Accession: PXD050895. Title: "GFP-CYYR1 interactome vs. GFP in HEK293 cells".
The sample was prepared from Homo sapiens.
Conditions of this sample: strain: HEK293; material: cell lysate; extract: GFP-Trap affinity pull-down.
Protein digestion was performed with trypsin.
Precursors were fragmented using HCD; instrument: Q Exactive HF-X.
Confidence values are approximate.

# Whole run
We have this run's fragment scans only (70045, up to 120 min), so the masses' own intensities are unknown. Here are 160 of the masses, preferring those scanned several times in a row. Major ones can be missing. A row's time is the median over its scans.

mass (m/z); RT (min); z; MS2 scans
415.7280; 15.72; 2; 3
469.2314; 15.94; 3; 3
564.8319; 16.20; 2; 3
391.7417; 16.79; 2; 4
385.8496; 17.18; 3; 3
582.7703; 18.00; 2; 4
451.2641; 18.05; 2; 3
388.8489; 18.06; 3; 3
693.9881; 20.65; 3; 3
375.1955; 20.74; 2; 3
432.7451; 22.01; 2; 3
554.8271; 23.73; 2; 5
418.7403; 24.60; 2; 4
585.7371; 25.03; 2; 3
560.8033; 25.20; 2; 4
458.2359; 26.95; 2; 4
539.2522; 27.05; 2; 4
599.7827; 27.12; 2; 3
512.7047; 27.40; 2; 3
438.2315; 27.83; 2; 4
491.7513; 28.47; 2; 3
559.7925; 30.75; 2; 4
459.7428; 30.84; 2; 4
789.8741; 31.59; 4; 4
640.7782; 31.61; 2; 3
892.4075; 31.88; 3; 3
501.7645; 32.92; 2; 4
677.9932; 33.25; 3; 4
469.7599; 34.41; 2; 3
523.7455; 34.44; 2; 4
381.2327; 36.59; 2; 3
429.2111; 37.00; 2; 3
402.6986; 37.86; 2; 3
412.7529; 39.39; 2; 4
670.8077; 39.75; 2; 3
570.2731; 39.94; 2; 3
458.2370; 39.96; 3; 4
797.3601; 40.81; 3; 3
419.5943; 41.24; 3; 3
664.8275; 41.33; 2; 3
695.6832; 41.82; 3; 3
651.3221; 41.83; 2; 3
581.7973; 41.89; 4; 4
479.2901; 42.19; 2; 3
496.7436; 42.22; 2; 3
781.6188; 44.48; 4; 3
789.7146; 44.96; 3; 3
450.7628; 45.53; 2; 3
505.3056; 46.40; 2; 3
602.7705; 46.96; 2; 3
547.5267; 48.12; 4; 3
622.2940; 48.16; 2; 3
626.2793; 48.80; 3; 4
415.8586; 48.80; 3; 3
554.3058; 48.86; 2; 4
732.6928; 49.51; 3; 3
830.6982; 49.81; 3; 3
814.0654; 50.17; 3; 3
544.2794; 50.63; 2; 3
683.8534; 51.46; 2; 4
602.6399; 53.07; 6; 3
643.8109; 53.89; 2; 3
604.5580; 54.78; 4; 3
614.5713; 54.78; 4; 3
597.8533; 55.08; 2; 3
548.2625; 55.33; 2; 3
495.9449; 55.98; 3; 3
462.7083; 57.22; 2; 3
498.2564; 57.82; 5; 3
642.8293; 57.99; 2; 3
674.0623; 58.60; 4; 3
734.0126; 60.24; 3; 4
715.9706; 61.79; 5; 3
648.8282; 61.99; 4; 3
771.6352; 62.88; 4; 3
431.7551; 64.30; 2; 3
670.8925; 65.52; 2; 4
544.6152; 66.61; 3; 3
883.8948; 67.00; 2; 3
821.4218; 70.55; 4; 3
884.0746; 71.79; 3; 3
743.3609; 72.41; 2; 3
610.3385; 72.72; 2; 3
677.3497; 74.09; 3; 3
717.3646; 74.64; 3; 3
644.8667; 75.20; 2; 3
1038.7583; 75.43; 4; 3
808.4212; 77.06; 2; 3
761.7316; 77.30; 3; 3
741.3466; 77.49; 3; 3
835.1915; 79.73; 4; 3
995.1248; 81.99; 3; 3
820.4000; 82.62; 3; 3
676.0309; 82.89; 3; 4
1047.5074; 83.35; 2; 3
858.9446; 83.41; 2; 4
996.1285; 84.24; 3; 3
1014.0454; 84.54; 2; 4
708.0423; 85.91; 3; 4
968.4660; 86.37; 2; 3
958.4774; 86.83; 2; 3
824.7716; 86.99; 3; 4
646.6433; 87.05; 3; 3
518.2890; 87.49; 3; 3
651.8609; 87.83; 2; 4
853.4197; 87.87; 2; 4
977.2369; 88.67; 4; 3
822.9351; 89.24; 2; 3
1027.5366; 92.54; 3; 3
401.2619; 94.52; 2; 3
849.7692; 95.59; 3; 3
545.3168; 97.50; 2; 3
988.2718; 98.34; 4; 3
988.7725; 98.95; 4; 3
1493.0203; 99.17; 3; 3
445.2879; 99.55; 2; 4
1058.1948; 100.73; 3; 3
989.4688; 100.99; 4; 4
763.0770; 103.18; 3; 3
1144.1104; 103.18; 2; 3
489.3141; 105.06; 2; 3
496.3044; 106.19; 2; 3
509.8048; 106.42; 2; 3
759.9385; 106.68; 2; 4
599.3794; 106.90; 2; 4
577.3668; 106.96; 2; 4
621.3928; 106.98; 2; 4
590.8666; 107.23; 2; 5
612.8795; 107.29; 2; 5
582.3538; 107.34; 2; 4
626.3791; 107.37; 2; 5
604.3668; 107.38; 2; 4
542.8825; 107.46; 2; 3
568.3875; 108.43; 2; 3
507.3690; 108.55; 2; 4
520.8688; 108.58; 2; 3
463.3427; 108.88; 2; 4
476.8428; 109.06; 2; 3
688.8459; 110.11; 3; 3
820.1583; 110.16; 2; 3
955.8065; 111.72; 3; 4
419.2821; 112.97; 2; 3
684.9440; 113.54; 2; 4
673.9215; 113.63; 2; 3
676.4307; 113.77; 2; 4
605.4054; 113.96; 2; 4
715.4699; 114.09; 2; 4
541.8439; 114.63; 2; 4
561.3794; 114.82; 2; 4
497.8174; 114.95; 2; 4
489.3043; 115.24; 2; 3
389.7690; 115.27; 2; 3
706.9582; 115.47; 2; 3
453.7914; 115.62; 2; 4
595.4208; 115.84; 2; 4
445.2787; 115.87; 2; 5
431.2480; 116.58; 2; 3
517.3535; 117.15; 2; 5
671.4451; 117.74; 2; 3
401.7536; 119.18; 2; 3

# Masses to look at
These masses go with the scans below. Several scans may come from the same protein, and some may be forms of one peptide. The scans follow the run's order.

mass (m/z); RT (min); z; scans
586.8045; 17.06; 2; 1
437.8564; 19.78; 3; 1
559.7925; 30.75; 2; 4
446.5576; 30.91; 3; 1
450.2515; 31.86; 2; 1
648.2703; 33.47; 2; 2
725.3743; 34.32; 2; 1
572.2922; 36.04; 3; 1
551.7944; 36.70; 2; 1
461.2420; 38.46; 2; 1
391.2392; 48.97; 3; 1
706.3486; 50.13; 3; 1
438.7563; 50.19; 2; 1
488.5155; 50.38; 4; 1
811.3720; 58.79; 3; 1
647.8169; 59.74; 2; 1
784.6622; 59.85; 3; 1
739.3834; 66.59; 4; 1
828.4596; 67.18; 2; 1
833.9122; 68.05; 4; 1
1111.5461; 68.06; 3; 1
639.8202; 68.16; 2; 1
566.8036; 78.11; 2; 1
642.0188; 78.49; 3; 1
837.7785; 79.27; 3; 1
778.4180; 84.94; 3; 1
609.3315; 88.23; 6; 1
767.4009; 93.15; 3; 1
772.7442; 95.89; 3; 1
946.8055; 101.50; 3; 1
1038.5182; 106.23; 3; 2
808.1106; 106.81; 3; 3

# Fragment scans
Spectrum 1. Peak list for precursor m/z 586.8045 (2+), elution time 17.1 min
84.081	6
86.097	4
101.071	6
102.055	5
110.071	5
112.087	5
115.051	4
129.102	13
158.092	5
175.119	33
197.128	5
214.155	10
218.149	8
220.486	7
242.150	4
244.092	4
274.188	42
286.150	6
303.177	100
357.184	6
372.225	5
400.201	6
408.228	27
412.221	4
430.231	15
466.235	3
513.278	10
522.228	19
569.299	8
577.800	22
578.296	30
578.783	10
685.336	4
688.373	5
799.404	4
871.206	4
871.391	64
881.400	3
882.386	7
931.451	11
Peak identities: 175.119 y1; 274.188 y2; 688.373 y6; 466.235 y8^2; 242.150 b2; 158.092 y1-17; 799.404 y7-17; 101.071 a1; 214.155 a2; 577.800 prec-18^2; 578.296 prec-17^2; 84.081 imm K-17; 86.097 imm L/I; 112.087 imm R-17
Suggested sequence: QLDQGNKDVR
Confidence: very strong

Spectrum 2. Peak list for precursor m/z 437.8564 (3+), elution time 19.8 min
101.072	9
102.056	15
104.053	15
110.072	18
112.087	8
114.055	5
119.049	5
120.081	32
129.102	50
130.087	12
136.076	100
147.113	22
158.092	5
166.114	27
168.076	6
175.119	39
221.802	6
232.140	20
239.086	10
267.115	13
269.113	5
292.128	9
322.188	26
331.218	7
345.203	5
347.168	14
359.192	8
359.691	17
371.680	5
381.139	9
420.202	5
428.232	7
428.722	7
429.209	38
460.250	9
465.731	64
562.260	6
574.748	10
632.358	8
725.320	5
Peak identities: 175.119 y1; 331.218 y2; 166.114 y2^2; 359.691 y5^2; 465.731 y7^2; 574.748 y9^2; 158.092 y1-17; 239.086 a2; 110.072 imm H; 112.087 imm R-17; 136.076 imm Y
Suggested sequence: YCDPDSYHRR
Confidence: very strong

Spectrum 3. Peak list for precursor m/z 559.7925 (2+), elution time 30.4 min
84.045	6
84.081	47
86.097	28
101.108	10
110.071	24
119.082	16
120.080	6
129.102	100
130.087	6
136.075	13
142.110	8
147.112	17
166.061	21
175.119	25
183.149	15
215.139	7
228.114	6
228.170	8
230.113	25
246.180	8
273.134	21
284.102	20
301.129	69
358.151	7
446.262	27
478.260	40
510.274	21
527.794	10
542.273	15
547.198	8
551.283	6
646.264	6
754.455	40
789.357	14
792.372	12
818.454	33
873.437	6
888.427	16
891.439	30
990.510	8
Peak identities: 175.119 y1; 818.454 y7; 478.260 y8^2; 301.129 b2; 358.151 b3; 754.455 y7-64; 446.262 y8-64^2; 273.134 a2; 527.794 prec-64^2; 551.283 prec-17^2; 86.097 imm L/I; 110.071 imm H; 136.075 imm Y
Suggested sequence: YHGNVM[Oxidation]LLR
Confidence: very strong

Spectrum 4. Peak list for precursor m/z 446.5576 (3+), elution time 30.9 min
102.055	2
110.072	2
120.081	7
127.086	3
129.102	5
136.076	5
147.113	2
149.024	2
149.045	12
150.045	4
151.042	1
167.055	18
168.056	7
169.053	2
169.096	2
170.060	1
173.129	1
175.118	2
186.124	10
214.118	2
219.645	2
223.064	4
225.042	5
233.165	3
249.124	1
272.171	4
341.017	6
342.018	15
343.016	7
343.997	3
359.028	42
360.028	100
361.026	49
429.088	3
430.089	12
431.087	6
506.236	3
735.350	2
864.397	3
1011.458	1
Peak identities: 147.113 y1; 735.350 y6; 864.397 y7; 1011.458 y8; 506.236 y8^2; 214.118 b2; 129.102 y1-18; 186.124 a2; 102.055 imm E; 120.081 imm F
Suggested sequence: NVIFEDEEKSK
Confidence: strong

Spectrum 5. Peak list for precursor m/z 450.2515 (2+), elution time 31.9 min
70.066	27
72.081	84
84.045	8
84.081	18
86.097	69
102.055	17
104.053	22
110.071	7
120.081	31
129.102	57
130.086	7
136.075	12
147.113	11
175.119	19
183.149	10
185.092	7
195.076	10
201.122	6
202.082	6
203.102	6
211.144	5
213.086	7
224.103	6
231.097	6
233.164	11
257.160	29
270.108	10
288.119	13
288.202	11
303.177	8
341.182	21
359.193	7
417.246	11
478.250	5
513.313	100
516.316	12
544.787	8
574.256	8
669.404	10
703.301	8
Peak identities: 175.119 y1; 303.177 y3; 513.313 y5; 257.160 y5^2; 669.404 y7; 231.097 b2; 288.119 b3; 213.086 b2-18; 270.108 b3-18; 102.055 a1; 203.102 a2; 183.149 internal PI-28; 211.144 internal PI; 70.066 imm P; 72.081 imm V; 84.045 imm E-18; 86.097 imm L/I
Suggested sequence: ETGVPIAGR
Confidence: very strong

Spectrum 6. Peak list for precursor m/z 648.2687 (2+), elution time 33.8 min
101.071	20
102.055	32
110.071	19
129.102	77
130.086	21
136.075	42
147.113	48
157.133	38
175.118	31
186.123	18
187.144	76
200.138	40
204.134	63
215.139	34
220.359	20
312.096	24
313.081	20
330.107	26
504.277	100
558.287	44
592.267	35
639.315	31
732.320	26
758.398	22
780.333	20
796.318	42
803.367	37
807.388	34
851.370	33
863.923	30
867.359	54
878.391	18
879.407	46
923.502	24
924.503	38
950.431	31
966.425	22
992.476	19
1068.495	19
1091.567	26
Peak identities: no ion series assigned
Suggested sequence: unassigned

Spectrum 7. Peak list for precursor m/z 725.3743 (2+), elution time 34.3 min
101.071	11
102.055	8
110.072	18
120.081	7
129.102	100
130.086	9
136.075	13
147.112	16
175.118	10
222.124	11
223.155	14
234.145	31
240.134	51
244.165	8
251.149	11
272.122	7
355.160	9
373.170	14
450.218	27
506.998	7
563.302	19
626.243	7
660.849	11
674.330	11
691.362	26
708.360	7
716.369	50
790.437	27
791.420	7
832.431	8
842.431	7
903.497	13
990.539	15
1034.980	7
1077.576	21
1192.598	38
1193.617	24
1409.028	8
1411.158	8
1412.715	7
Peak identities: 147.112 y1; 234.145 y2; 450.218 y4; 563.302 y5; 691.362 y6; 790.437 y7; 903.497 y8; 990.539 y9; 1077.576 y10; 1192.598 y11; 660.849 y12^2; 373.170 b3; 129.102 y1-18; 130.086 y1-17; 674.330 y6-17; 240.134 b2-18; 355.160 b3-18; 102.055 a1; 716.369 prec-18^2; 101.071 imm Q
Suggested sequence: EKDSSLVQLSESK
Confidence: very strong

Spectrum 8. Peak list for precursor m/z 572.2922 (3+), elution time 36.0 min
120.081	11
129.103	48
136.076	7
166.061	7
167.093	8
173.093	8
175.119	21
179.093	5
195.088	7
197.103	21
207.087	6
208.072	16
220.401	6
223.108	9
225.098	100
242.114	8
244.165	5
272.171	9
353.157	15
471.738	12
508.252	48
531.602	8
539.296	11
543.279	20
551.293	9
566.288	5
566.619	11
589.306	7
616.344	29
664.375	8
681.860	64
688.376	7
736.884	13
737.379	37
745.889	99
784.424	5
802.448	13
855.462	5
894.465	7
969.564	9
Peak identities: 175.119 y1; 551.293 y5; 664.375 y6; 539.296 y9^2; 681.860 y12^2; 745.889 y13^2; 543.279 y14^3; 225.098 b2; 353.157 b3; 736.884 y13-18^2; 737.379 y13-17^2; 207.087 b2-18; 197.103 a2; 566.288 prec-18^3; 566.619 prec-17^3; 120.081 imm F
Suggested sequence: SHQGLDRQELSFAAR
Confidence: strong

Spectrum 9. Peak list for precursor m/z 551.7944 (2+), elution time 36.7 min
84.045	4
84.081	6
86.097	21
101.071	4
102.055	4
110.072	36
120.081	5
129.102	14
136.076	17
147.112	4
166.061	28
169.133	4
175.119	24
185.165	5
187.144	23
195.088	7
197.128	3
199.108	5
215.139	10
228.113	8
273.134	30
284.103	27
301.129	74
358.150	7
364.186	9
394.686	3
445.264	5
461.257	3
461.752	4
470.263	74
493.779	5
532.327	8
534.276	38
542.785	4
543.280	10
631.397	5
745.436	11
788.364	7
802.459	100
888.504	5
Relative to scan 3, the neutral mass is about 16.00 Da lighter. Recurring here: that scan's b2, b3 and y1. Moved by the same mass, divided by the ion's charge: that scan's y7 to 802.459, y8^2 to 470.263.
Peak identities: 175.119 y1; 532.327 y4; 631.397 y5; 745.436 y6; 802.459 y7; 470.263 y8^2; 301.129 b2; 358.150 b3; 461.752 y8-17^2; 273.134 a2; 542.785 prec-18^2; 543.280 prec-17^2; 195.088 internal HG; 86.097 imm L/I; 110.072 imm H; 136.076 imm Y
Suggested sequence: YHGNVMLLR
Confidence: very strong

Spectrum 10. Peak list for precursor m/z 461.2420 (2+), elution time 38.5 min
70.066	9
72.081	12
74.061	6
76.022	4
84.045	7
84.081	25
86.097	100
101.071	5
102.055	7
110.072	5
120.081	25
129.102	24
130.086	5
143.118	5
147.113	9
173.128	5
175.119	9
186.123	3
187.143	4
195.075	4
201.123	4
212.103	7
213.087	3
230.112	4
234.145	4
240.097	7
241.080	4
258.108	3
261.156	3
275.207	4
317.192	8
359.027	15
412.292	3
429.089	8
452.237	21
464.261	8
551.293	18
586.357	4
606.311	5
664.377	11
Against scan 8, this peptide measures about 793.39 Da lighter. Shared peaks include that scan's y1, y5 and y6.
Peak identities: 175.119 y1; 317.192 y3; 464.261 y4; 551.293 y5; 664.377 y6; 258.108 b2; 240.097 b2-18; 241.080 b2-17; 101.071 a1; 230.112 a2; 452.237 prec-18^2; 173.128 internal LS-28; 201.123 internal LS; 84.045 imm E-18; 86.097 imm L/I; 102.055 imm E; 120.081 imm F
Suggested sequence: QELSFAAR
Confidence: very strong

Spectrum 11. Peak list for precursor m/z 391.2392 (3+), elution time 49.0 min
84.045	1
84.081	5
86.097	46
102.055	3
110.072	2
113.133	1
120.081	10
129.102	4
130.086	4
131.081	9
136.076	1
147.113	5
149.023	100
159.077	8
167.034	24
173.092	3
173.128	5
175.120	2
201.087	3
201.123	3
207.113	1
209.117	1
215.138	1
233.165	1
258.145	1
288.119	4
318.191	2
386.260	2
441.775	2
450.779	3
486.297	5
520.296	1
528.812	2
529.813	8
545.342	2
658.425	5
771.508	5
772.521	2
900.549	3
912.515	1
Peak identities: 147.113 y1; 545.342 y4; 658.425 y5; 771.508 y6; 386.260 y6^2; 900.549 y7; 450.779 y7^2; 486.297 y8^2; 529.813 y9^2; 201.123 b2; 129.102 y1-18; 130.086 y1-17; 258.145 y2-18; 441.775 y7-18^2; 173.128 a2; 288.119 internal SAE; 84.045 imm E-18; 84.081 imm K-17; 86.097 imm L/I; 102.055 imm E
Suggested sequence: LSAEILRLEK
Confidence: very strong

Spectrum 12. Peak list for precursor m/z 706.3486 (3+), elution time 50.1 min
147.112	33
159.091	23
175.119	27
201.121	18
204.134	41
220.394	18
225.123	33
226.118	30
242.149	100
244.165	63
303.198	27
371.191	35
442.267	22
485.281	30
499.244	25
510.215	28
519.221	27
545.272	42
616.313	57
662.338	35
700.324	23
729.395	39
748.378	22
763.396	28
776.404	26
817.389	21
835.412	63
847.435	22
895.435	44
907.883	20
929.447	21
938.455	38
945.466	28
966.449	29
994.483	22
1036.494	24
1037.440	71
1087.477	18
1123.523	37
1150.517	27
Peak identities: 147.112 y1; 244.165 y2; 442.267 y4; 545.272 y5; 616.313 y6; 729.395 y7; 945.466 y9; 817.389 y16^2; 938.455 y18^2; 242.149 b2; 371.191 b3; 929.447 y18-18^2; 225.123 b2-17
Suggested sequence: LQELSSKADEASELACPTPK
Confidence: strong

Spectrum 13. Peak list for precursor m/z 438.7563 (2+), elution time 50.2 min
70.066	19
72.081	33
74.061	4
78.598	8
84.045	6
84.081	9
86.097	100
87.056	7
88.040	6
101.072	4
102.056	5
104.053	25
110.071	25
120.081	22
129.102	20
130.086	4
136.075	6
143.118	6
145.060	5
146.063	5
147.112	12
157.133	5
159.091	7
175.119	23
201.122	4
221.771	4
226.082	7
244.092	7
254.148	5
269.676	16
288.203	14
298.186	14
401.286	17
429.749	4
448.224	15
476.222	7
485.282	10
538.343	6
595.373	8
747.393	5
Peak identities: 175.119 y1; 288.203 y2; 401.286 y3; 538.343 y4; 269.676 y4^2; 595.373 y5; 298.186 y5^2; 476.222 b5; 84.045 a1; 254.148 a3; 429.749 prec-18^2; 86.097 imm L/I; 101.072 imm Q; 110.071 imm H
Suggested sequence: [Gln->pyro-Glu]-QGIGHLLR
Confidence: very strong

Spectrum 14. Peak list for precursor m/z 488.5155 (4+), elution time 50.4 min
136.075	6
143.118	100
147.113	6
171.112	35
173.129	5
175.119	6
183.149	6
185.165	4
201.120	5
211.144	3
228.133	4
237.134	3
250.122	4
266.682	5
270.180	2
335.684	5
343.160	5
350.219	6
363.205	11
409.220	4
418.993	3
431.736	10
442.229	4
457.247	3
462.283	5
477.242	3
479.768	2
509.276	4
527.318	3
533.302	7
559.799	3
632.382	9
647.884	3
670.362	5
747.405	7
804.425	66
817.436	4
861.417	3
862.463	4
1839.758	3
Peak identities: 175.119 y1; 533.302 y5; 670.362 y6; 335.684 y6^2; 817.436 y7; 409.220 y7^2; 509.276 y9^2; 559.799 y10^2; 350.219 b3; 185.165 a2
Suggested sequence: LVHPIEGSTTVFHSLASR
Confidence: strong

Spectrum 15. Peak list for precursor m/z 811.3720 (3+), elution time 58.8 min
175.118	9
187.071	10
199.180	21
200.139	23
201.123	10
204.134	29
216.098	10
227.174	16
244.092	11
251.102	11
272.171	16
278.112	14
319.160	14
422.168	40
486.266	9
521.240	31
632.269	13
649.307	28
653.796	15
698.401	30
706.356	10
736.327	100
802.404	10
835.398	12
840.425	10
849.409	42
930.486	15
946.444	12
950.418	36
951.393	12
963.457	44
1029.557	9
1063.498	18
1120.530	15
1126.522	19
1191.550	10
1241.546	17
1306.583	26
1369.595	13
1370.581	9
Peak identities: 204.134 y2; 319.160 y3; 422.168 y4; 521.240 y5; 649.307 y6; 736.327 y7; 849.409 y8; 963.457 y9; 1126.522 y10; 1241.546 y11; 1369.595 y13; 200.139 b2; 486.266 b6; 706.356 b8; 835.398 b9; 950.418 b10; 1063.498 b11; 1120.530 b12; 1191.550 b13; 1306.583 b14; 653.796 b14^2; 632.269 y6-17; 946.444 y9-17; 187.071 internal GE; 201.123 internal LS; 216.098 internal SQ; 244.092 internal GAD; 278.112 internal YN
Suggested sequence: AKTGGAYGEDLGADYNLSQVCDGK
Confidence: very strong

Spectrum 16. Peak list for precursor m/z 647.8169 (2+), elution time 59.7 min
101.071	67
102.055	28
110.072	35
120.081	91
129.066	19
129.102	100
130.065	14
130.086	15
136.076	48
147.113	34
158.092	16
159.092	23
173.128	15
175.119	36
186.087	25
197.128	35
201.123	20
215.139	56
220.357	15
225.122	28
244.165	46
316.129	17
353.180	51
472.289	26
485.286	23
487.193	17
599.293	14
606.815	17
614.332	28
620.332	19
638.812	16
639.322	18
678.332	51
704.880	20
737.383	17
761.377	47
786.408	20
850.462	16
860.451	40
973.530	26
Peak identities: 147.113 y1; 678.332 y6; 186.087 b2; 129.102 y1-18; 130.086 y1-17; 201.123 y2-17; 614.332 y6-64; 316.129 b3-17; 487.193 b5-17; 599.293 b6-18; 101.071 a1; 158.092 a2; 638.812 prec-18^2; 120.081 imm F
Suggested sequence: QGFGNLPICM[Oxidation]AK
Confidence: strong

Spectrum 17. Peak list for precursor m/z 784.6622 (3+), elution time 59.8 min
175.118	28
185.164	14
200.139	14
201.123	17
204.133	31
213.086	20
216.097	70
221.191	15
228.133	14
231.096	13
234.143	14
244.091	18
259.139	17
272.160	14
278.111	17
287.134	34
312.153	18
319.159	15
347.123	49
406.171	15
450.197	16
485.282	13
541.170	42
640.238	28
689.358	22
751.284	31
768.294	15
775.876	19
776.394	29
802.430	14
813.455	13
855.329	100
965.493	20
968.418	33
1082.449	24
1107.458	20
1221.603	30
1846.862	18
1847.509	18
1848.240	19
Peak identities: 204.133 y2; 319.159 y3; 541.170 y4; 640.238 y5; 768.294 y6; 855.329 y7; 968.418 y8; 1082.449 y9; 216.097 b3; 287.134 b4; 450.197 b5; 751.284 b8; 1107.458 b12; 259.139 a4; 200.139 internal NL-28; 201.123 internal LS; 228.133 internal NL; 244.091 internal GAD; 278.111 internal YN
Suggested sequence: TGGAYGEDLGADYNLSQVC[Cysteinyl]DGK
Confidence: strong

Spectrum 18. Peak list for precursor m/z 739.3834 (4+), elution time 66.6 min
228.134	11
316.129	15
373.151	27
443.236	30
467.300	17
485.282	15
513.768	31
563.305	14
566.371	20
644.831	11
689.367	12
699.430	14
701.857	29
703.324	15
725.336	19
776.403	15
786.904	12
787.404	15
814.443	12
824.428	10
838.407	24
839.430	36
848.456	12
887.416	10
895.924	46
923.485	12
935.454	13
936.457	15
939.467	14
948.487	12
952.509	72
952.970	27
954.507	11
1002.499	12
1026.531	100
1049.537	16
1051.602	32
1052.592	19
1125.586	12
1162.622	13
Peak identities: 443.236 y4; 699.430 y6; 814.443 y7; 1026.531 y9; 513.768 y9^2; 1125.586 y10; 563.305 y10^2; 644.831 y11^2; 701.857 y12^2; 786.904 y14^2; 838.407 y15^2; 895.924 y16^2; 923.485 y25^3; 373.151 b3; 839.430 b8; 952.509 b9; 1051.602 b10; 887.416 y16-17^2; 1049.537 y19-18^2; 228.134 internal IN; 316.129 internal EW; 787.404 y14^2 iso1
Suggested sequence: GEWIKPGAIVIDCGINYVPDDKKPNGR
Confidence: very strong

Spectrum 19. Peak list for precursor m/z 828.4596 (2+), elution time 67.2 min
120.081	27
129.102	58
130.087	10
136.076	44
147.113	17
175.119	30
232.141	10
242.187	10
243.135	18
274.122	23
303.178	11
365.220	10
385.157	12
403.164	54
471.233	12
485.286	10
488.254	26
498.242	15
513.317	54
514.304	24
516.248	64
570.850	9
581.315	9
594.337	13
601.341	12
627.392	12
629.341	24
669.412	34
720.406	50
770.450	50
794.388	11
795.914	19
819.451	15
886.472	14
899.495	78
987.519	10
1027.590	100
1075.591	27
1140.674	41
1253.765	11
Compared with scan 5, the neutral mass is about 756.42 Da heavier. The peaks in common include scan 5's y1, y3, y5 and y7. Moved by the same mass: that scan's b2 to 987.519 (b9 here).
Peak identities: 175.119 y1; 232.141 y2; 303.178 y3; 513.317 y5; 669.412 y7; 770.450 y8; 899.495 y9; 1027.590 y10; 514.304 y10^2; 1140.674 y11; 570.850 y11^2; 1253.765 y12; 627.392 y12^2; 274.122 b3; 403.164 b4; 516.248 b5; 629.341 b6; 886.472 b8; 987.519 b9; 385.157 b4-18; 498.242 b5-18; 488.254 a5; 601.341 a6; 819.451 prec-18^2; 242.187 internal IK; 243.135 internal LE
Suggested sequence: GCLELIKETGVPIAGR
Confidence: very strong

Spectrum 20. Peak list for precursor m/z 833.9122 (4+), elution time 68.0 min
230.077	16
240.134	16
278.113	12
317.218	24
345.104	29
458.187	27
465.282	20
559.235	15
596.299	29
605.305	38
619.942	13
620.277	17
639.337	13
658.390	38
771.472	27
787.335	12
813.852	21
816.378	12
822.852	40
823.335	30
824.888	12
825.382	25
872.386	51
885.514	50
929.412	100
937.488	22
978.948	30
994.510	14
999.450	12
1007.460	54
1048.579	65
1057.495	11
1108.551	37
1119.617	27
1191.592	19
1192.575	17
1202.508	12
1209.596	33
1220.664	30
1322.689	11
Peak identities: 317.218 y3; 658.390 y6; 771.472 y7; 885.514 y8; 1048.579 y9; 1119.617 y10; 1220.664 y11; 787.335 b15^2; 822.852 b16^2; 872.386 b17^2; 929.412 b18^2; 619.942 b18^3; 978.948 b19^2; 1007.460 b20^2; 813.852 b16-18^2; 278.113 internal YN; 620.277 b18^3 iso1
Suggested sequence: YGYNAGEATHHAVDSAVNVGVTAYNINNIGIK
Confidence: strong

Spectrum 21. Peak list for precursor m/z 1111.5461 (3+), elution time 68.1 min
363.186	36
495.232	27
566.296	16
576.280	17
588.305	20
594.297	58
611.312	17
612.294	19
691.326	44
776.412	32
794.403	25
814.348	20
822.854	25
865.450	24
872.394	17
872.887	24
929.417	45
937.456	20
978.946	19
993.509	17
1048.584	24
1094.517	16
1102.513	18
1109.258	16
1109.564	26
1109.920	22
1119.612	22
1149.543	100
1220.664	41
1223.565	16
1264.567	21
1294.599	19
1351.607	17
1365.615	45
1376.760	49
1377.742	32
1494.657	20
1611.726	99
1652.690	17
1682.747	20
The same neutral mass as scan 20, at another charge and at about the same time. The peaks in common include that scan's b16^2, b17^2, b18^2, b19^2, y9, y10 and y11.
Peak identities: 1048.584 y9; 1119.612 y10; 1220.664 y11; 1376.760 y13; 822.854 b16^2; 872.394 b17^2; 929.417 b18^2; 978.946 b19^2; 814.348 b16-17^2
Suggested sequence: YGYNAGEATHHAVDSAVNVGVTAYNINNIGIK
Confidence: weak

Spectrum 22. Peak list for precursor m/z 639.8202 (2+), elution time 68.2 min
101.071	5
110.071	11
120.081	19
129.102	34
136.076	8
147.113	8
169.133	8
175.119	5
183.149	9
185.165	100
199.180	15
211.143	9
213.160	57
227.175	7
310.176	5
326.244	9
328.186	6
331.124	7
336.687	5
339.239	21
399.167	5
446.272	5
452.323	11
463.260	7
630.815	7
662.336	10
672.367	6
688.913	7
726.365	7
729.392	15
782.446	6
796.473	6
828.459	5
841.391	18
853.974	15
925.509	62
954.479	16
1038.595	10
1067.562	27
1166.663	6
Peak identities: 147.113 y1; 662.336 y6; 129.102 y1-18; 101.071 a1; 630.815 prec-18^2; 120.081 imm F
Suggested sequence: QGFGNLPICMAK
Confidence: weak
Probable co-eluting peptide: VLDSGAPIKIPVGPETLGR [z=3] - 175.119 y1; 213.160 b2; 328.186 b3; 446.272 y4; 672.367 y6; 729.392 y7; 828.459 y8; 925.509 y9; 1038.595 y10

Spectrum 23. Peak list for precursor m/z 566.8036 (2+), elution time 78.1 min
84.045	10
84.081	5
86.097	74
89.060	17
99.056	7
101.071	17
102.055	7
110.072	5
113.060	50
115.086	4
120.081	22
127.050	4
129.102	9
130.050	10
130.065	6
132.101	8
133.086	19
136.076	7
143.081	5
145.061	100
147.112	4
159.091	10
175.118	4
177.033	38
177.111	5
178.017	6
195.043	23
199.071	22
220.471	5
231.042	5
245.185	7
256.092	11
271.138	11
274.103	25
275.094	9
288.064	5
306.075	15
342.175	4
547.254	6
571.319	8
Peak identities: 132.101 y1; 245.185 y2; 143.081 b2; 271.138 b3; 342.175 b4; 115.086 a2; 84.045 imm Q-17; 86.097 imm L/I; 101.071 imm Q; 120.081 imm F
Suggested sequence: AAQAPSSFQLL
Confidence: moderate

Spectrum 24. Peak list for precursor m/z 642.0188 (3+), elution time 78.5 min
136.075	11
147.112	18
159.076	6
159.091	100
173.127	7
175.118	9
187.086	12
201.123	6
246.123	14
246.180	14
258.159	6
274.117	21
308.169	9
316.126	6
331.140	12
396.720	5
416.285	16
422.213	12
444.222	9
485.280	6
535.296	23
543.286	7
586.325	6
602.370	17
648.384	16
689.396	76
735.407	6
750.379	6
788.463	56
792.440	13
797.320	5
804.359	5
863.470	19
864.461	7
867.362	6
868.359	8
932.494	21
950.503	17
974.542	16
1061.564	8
Peak identities: 147.112 y1; 246.180 y2; 416.285 y4; 689.396 y6; 788.463 y7; 974.542 y8; 1061.564 y9; 308.169 b3; 422.213 b4; 535.296 b5; 648.384 b6; 735.407 b7; 792.440 b8; 396.720 b8^2; 863.470 b9; 950.503 b10; 932.494 b10-18; 159.076 internal AS; 173.127 internal LS-28; 201.123 internal LS; 246.123 internal SW-28; 274.117 internal SW; 331.140 internal SWG; 444.222 internal ASWV; 159.091 imm W
Suggested sequence: VAHNILSGASWVSWGLVK
Confidence: very strong

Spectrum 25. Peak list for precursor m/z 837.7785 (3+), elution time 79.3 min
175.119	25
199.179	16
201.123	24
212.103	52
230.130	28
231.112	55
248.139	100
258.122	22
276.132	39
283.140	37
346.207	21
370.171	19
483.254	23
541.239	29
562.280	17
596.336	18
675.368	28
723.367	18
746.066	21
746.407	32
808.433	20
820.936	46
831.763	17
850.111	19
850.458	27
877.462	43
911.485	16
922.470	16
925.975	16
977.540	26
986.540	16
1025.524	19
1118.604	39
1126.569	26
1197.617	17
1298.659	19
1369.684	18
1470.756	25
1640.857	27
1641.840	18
Peak identities: 346.207 y3; 562.280 y5; 675.368 y6; 911.485 y8; 1025.524 y9; 1126.569 y10; 1197.617 y11; 1298.659 y12; 1369.684 y13; 1470.756 y14; 1640.857 y16; 820.936 y16^2; 877.462 y17^2; 977.540 y19^2; 1118.604 y22^2; 746.066 y22^3; 276.132 b2; 258.122 b2-18; 541.239 b5-17; 248.139 a2; 831.763 prec-18^3; 201.123 internal SL; 212.103 internal PN; 283.140 internal PNA; 370.171 internal PNAS; 483.254 internal PNASL; 596.336 internal PNASLI; 746.407 y22^3 iso1
Suggested sequence: QFPNASLIGLTATATNHVLTDAQK
Confidence: very strong

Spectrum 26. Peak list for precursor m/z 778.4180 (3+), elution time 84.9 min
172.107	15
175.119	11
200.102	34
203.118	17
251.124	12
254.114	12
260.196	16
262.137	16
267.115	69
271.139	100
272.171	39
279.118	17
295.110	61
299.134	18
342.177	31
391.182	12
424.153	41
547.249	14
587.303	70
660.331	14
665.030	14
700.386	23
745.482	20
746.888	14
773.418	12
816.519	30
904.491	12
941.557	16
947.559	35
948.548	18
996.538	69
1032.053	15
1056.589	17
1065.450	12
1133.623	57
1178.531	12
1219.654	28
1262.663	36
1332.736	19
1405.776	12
Peak identities: 262.137 y2; 391.182 y3; 587.303 y5; 700.386 y6; 941.557 y8; 1056.589 y9; 1219.654 y10; 1332.736 y11; 904.491 y15^2; 996.538 y17^2; 1032.053 y18^2; 271.139 b3; 342.177 b4; 254.114 b3-17; 172.107 internal AQ-28; 200.102 internal AQ; 547.249 internal PSSFQ; 660.331 internal PSSFQL
Suggested sequence: AAQAPSSFQLLYDLKLPVEDK
Confidence: very strong
Probable co-eluting peptide: M[Oxidation]FEGEMASLTAILK [z=2] - 260.196 y2; 295.110 b2; 424.153 b3; 745.482 y7; 816.519 y8; 947.559 y9; 1133.623 y11; 1262.663 y12

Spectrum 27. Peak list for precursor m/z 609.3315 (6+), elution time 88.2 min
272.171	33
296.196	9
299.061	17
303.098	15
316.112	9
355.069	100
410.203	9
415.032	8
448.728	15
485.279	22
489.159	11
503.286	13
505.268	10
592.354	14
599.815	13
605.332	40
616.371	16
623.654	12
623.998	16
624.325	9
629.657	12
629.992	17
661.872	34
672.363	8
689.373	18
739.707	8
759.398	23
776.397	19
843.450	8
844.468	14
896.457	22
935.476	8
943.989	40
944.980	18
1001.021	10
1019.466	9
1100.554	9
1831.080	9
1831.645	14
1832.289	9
Peak identities: 272.171 y2; 672.363 y6; 759.398 y7; 896.457 y8; 448.728 y8^2; 505.268 y9^2; 605.332 y11^2; 661.872 y12^2; 843.450 b15^2; 943.989 b18^2; 629.657 b18^3; 935.476 b18-17^2; 629.992 b18^3 iso1
Suggested sequence: VSVHVIEGDHRTLLEGSGLESIISIIHSSLAEPR
Confidence: strong

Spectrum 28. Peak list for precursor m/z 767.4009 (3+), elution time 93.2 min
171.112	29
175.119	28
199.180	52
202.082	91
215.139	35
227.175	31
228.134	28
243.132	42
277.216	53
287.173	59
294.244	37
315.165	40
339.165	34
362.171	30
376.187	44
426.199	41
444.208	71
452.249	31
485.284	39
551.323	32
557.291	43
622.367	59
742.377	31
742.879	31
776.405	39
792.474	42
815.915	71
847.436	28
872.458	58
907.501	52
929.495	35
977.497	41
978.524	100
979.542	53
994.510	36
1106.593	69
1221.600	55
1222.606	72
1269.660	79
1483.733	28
Peak identities: 551.323 y4; 622.367 y5; 792.474 y7; 907.501 y8; 978.524 y9; 1106.593 y10; 1269.660 y11; 1483.733 y13; 742.377 y13^2; 815.915 y14^2; 872.458 y15^2; 202.082 b3; 315.165 b4; 444.208 b5; 557.291 b6; 426.199 b5-18; 287.173 a4; 171.112 internal GL; 199.180 internal II-28; 215.139 internal LE-28; 227.175 internal II; 228.134 internal GGL; 243.132 internal LE; 362.171 internal FDV; 376.187 internal IFD; 742.879 y13^2 iso1
Suggested sequence: SGGLEIIFDVYQADAVATFRK
Confidence: very strong

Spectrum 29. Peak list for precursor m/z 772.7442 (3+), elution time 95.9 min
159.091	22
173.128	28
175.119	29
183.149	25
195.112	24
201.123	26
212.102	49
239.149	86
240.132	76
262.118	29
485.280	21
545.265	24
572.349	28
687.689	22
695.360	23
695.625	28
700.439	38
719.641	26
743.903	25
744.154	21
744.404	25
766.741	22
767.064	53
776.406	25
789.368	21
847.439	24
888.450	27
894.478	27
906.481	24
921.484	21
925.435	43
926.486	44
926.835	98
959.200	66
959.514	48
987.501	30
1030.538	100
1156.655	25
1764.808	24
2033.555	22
Peak identities: 175.119 y1; 572.349 y5; 700.439 y6; 1156.655 y10; 1030.538 y18^2; 239.149 b2-18; 240.132 b2-17; 766.741 prec-18^3; 767.064 prec-17^3
Suggested sequence: QKPSNTEDFIEDIVKLINGR
Confidence: strong

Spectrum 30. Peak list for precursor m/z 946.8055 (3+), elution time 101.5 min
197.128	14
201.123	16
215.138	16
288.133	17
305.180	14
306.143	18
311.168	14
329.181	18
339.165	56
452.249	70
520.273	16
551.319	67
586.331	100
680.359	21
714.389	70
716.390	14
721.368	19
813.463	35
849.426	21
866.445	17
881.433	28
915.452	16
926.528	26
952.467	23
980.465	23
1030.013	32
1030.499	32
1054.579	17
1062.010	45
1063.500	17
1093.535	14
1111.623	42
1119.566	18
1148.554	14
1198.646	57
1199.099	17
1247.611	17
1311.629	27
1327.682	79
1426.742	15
Peak identities: 305.180 y3; 721.368 y7; 849.426 y8; 980.465 y9; 1093.535 y10; 1311.629 y12; 1062.010 y21^2; 306.143 b3; 520.273 b5; 716.390 b7; 1327.682 b14; 201.123 y2-17; 1030.013 y21-64^2; 288.133 b3-18; 311.168 internal VPGG
Suggested sequence: ASFITPVPGGVGPM[Oxidation]TVAM[Oxidation]LMQSTVESAK
Confidence: strong

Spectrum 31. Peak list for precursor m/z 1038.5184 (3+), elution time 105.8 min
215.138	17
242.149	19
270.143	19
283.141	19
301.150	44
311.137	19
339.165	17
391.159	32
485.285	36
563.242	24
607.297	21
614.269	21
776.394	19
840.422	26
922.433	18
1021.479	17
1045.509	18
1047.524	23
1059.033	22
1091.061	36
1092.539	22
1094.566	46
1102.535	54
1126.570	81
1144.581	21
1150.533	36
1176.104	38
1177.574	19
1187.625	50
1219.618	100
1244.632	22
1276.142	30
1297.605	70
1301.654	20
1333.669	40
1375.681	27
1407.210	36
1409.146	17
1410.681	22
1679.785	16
Peak identities: 607.297 y4; 1047.524 y18^2; 1091.061 y19^2; 1126.570 y20^2; 1176.104 y21^2; 1219.618 y22^2; 1276.142 y23^2; 1333.669 y24^2; 1407.210 y25^2; 301.150 b3; 563.242 b5; 1094.566 y20-64^2; 283.141 b3-18; 1244.632 b12-18; 1375.681 b13-18; 215.138 internal LT; 391.159 internal QFD
Suggested sequence: TAQFDISVASEIMAVLALTTSLEDM[Oxidation]RER
Confidence: moderate
Also possible: TAQFDISVASEIM[Oxidation]AVLALTTSLEDMRER, very weak

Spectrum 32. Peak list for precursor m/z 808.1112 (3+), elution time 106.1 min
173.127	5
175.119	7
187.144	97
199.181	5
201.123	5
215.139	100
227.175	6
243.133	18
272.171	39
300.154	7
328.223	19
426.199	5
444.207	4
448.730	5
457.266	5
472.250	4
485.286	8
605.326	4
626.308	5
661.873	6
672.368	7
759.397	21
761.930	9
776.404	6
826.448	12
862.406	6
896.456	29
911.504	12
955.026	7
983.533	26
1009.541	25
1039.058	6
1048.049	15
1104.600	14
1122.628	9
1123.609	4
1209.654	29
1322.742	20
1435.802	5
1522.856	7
Against scan 27, the neutral mass is about 1228.63 Da lighter. The peaks in common include scan 27's y2, y6, y7, y8, y8^2, y11^2 and y12^2.
Peak identities: 175.119 y1; 272.171 y2; 472.250 y4; 672.368 y6; 759.397 y7; 896.456 y8; 448.730 y8^2; 1009.541 y9; 1122.628 y10; 1209.654 y11; 605.326 y11^2; 1322.742 y12; 661.873 y12^2; 1522.856 y14; 761.930 y14^2; 826.448 y15^2; 911.504 y17^2; 955.026 y18^2; 983.533 y19^2; 1048.049 y20^2; 1104.600 y21^2; 215.139 b2; 328.223 b3; 457.266 b4; 1039.058 y20-18^2; 187.144 a2; 173.127 internal SI-28; 199.181 internal LL-28; 201.123 internal SI; 227.175 internal LL; 243.133 internal LE; 300.154 internal LEG
Suggested sequence: TLLEGSGLESIISIIHSSLAEPR
Confidence: very strong

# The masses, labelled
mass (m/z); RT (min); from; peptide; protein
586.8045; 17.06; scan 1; QLDQGNKDVR; SPART
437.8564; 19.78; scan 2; YCDPDSYHRR; U2AF2
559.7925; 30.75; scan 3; YHGNVM[Oxidation]LLR; FASN
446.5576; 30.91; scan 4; NVIFEDEEKSK; GGA1
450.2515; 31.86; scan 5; ETGVPIAGR; MTHFD1
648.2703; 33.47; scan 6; unknown; -
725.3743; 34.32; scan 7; EKDSSLVQLSESK; CALCOCO1
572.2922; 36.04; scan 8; SHQGLDRQELSFAAR; FASN
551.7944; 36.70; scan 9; YHGNVMLLR; FASN
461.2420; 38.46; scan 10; QELSFAAR; FASN
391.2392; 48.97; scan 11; LSAEILRLEK; CALCOCO1
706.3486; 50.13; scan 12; LQELSSKADEASELACPTPK; FASN
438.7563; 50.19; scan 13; [Gln->pyro-Glu]-QGIGHLLR; SPART
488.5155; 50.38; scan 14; LVHPIEGSTTVFHSLASR; FASN
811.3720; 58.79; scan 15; AKTGGAYGEDLGADYNLSQVCDGK; FASN
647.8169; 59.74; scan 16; QGFGNLPICM[Oxidation]AK; MTHFD1 (or a close relative)
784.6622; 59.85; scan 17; TGGAYGEDLGADYNLSQVC[Cysteinyl]DGK; FASN
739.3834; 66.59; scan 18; GEWIKPGAIVIDCGINYVPDDKKPNGR; MTHFD1
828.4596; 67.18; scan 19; GCLELIKETGVPIAGR; MTHFD1
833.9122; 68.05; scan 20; YGYNAGEATHHAVDSAVNVGVTAYNINNIGIK; SPART
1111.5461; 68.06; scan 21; YGYNAGEATHHAVDSAVNVGVTAYNINNIGIK (uncertain); SPART, if the peptide is right
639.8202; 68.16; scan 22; QGFGNLPICMAK (uncertain); MTHFD1 (or a close relative), if the peptide is right
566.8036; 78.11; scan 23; AAQAPSSFQLL (uncertain); MTHFD1, if the peptide is right
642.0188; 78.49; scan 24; VAHNILSGASWVSWGLVK; SPART
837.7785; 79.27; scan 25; QFPNASLIGLTATATNHVLTDAQK; RECQL
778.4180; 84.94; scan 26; AAQAPSSFQLLYDLKLPVEDK; MTHFD1
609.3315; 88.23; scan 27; VSVHVIEGDHRTLLEGSGLESIISIIHSSLAEPR; FASN
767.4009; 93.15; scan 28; SGGLEIIFDVYQADAVATFRK; TSEN54
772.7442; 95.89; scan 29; QKPSNTEDFIEDIVKLINGR; RECQL
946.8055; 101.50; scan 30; ASFITPVPGGVGPM[Oxidation]TVAM[Oxidation]LMQSTVESAK; MTHFD1
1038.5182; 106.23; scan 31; TAQFDISVASEIMAVLALTTSLEDM[Oxidation]RER (site uncertain); MTHFD1
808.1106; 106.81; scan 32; TLLEGSGLESIISIIHSSLAEPR; FASN

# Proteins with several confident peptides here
- Scans 1, 13, 20 and 24: 4 peptides of Spartin (SPART, Q8N0X7). These scans cover residues 48-55, 371-380, 423-440 and 579-610 of its 666 residues. Scan 21 may belong here too.
- Scans 3, 8, 9, 10, 12, 14, 15, 17, 27 and 32: 9 peptides of Fatty acid synthase (FASN, P49327). These scans cover residues 2187-2206, 2246-2263, 2407-2421 and 2439-2505 of its 2511 residues.
- Scans 5, 16, 18, 19, 26, 30 and 31: 7 peptides of C-1-tetrahydrofolate synthase, cytoplasmic (MTHFD1, P11586). These scans cover residues 151-166, 224-250, 265-292, 558-585, 805-825 and 855-866 of its 935 residues. 1 of the peptides could also come from a close relative. Scans 22 and 23 may belong here too.
- Scans 7 and 11: 2 peptides of Calcium-binding and coiled-coil domain-containing protein 1 (CALCOCO1, Q9P1Z2). These scans cover residues 429-438 and 457-469 of its 691 residues.
- Scans 25 and 29: 2 peptides of ATP-dependent DNA helicase Q1 (RECQL, P46063). These scans cover residues 244-267 and 292-311 of its 649 residues.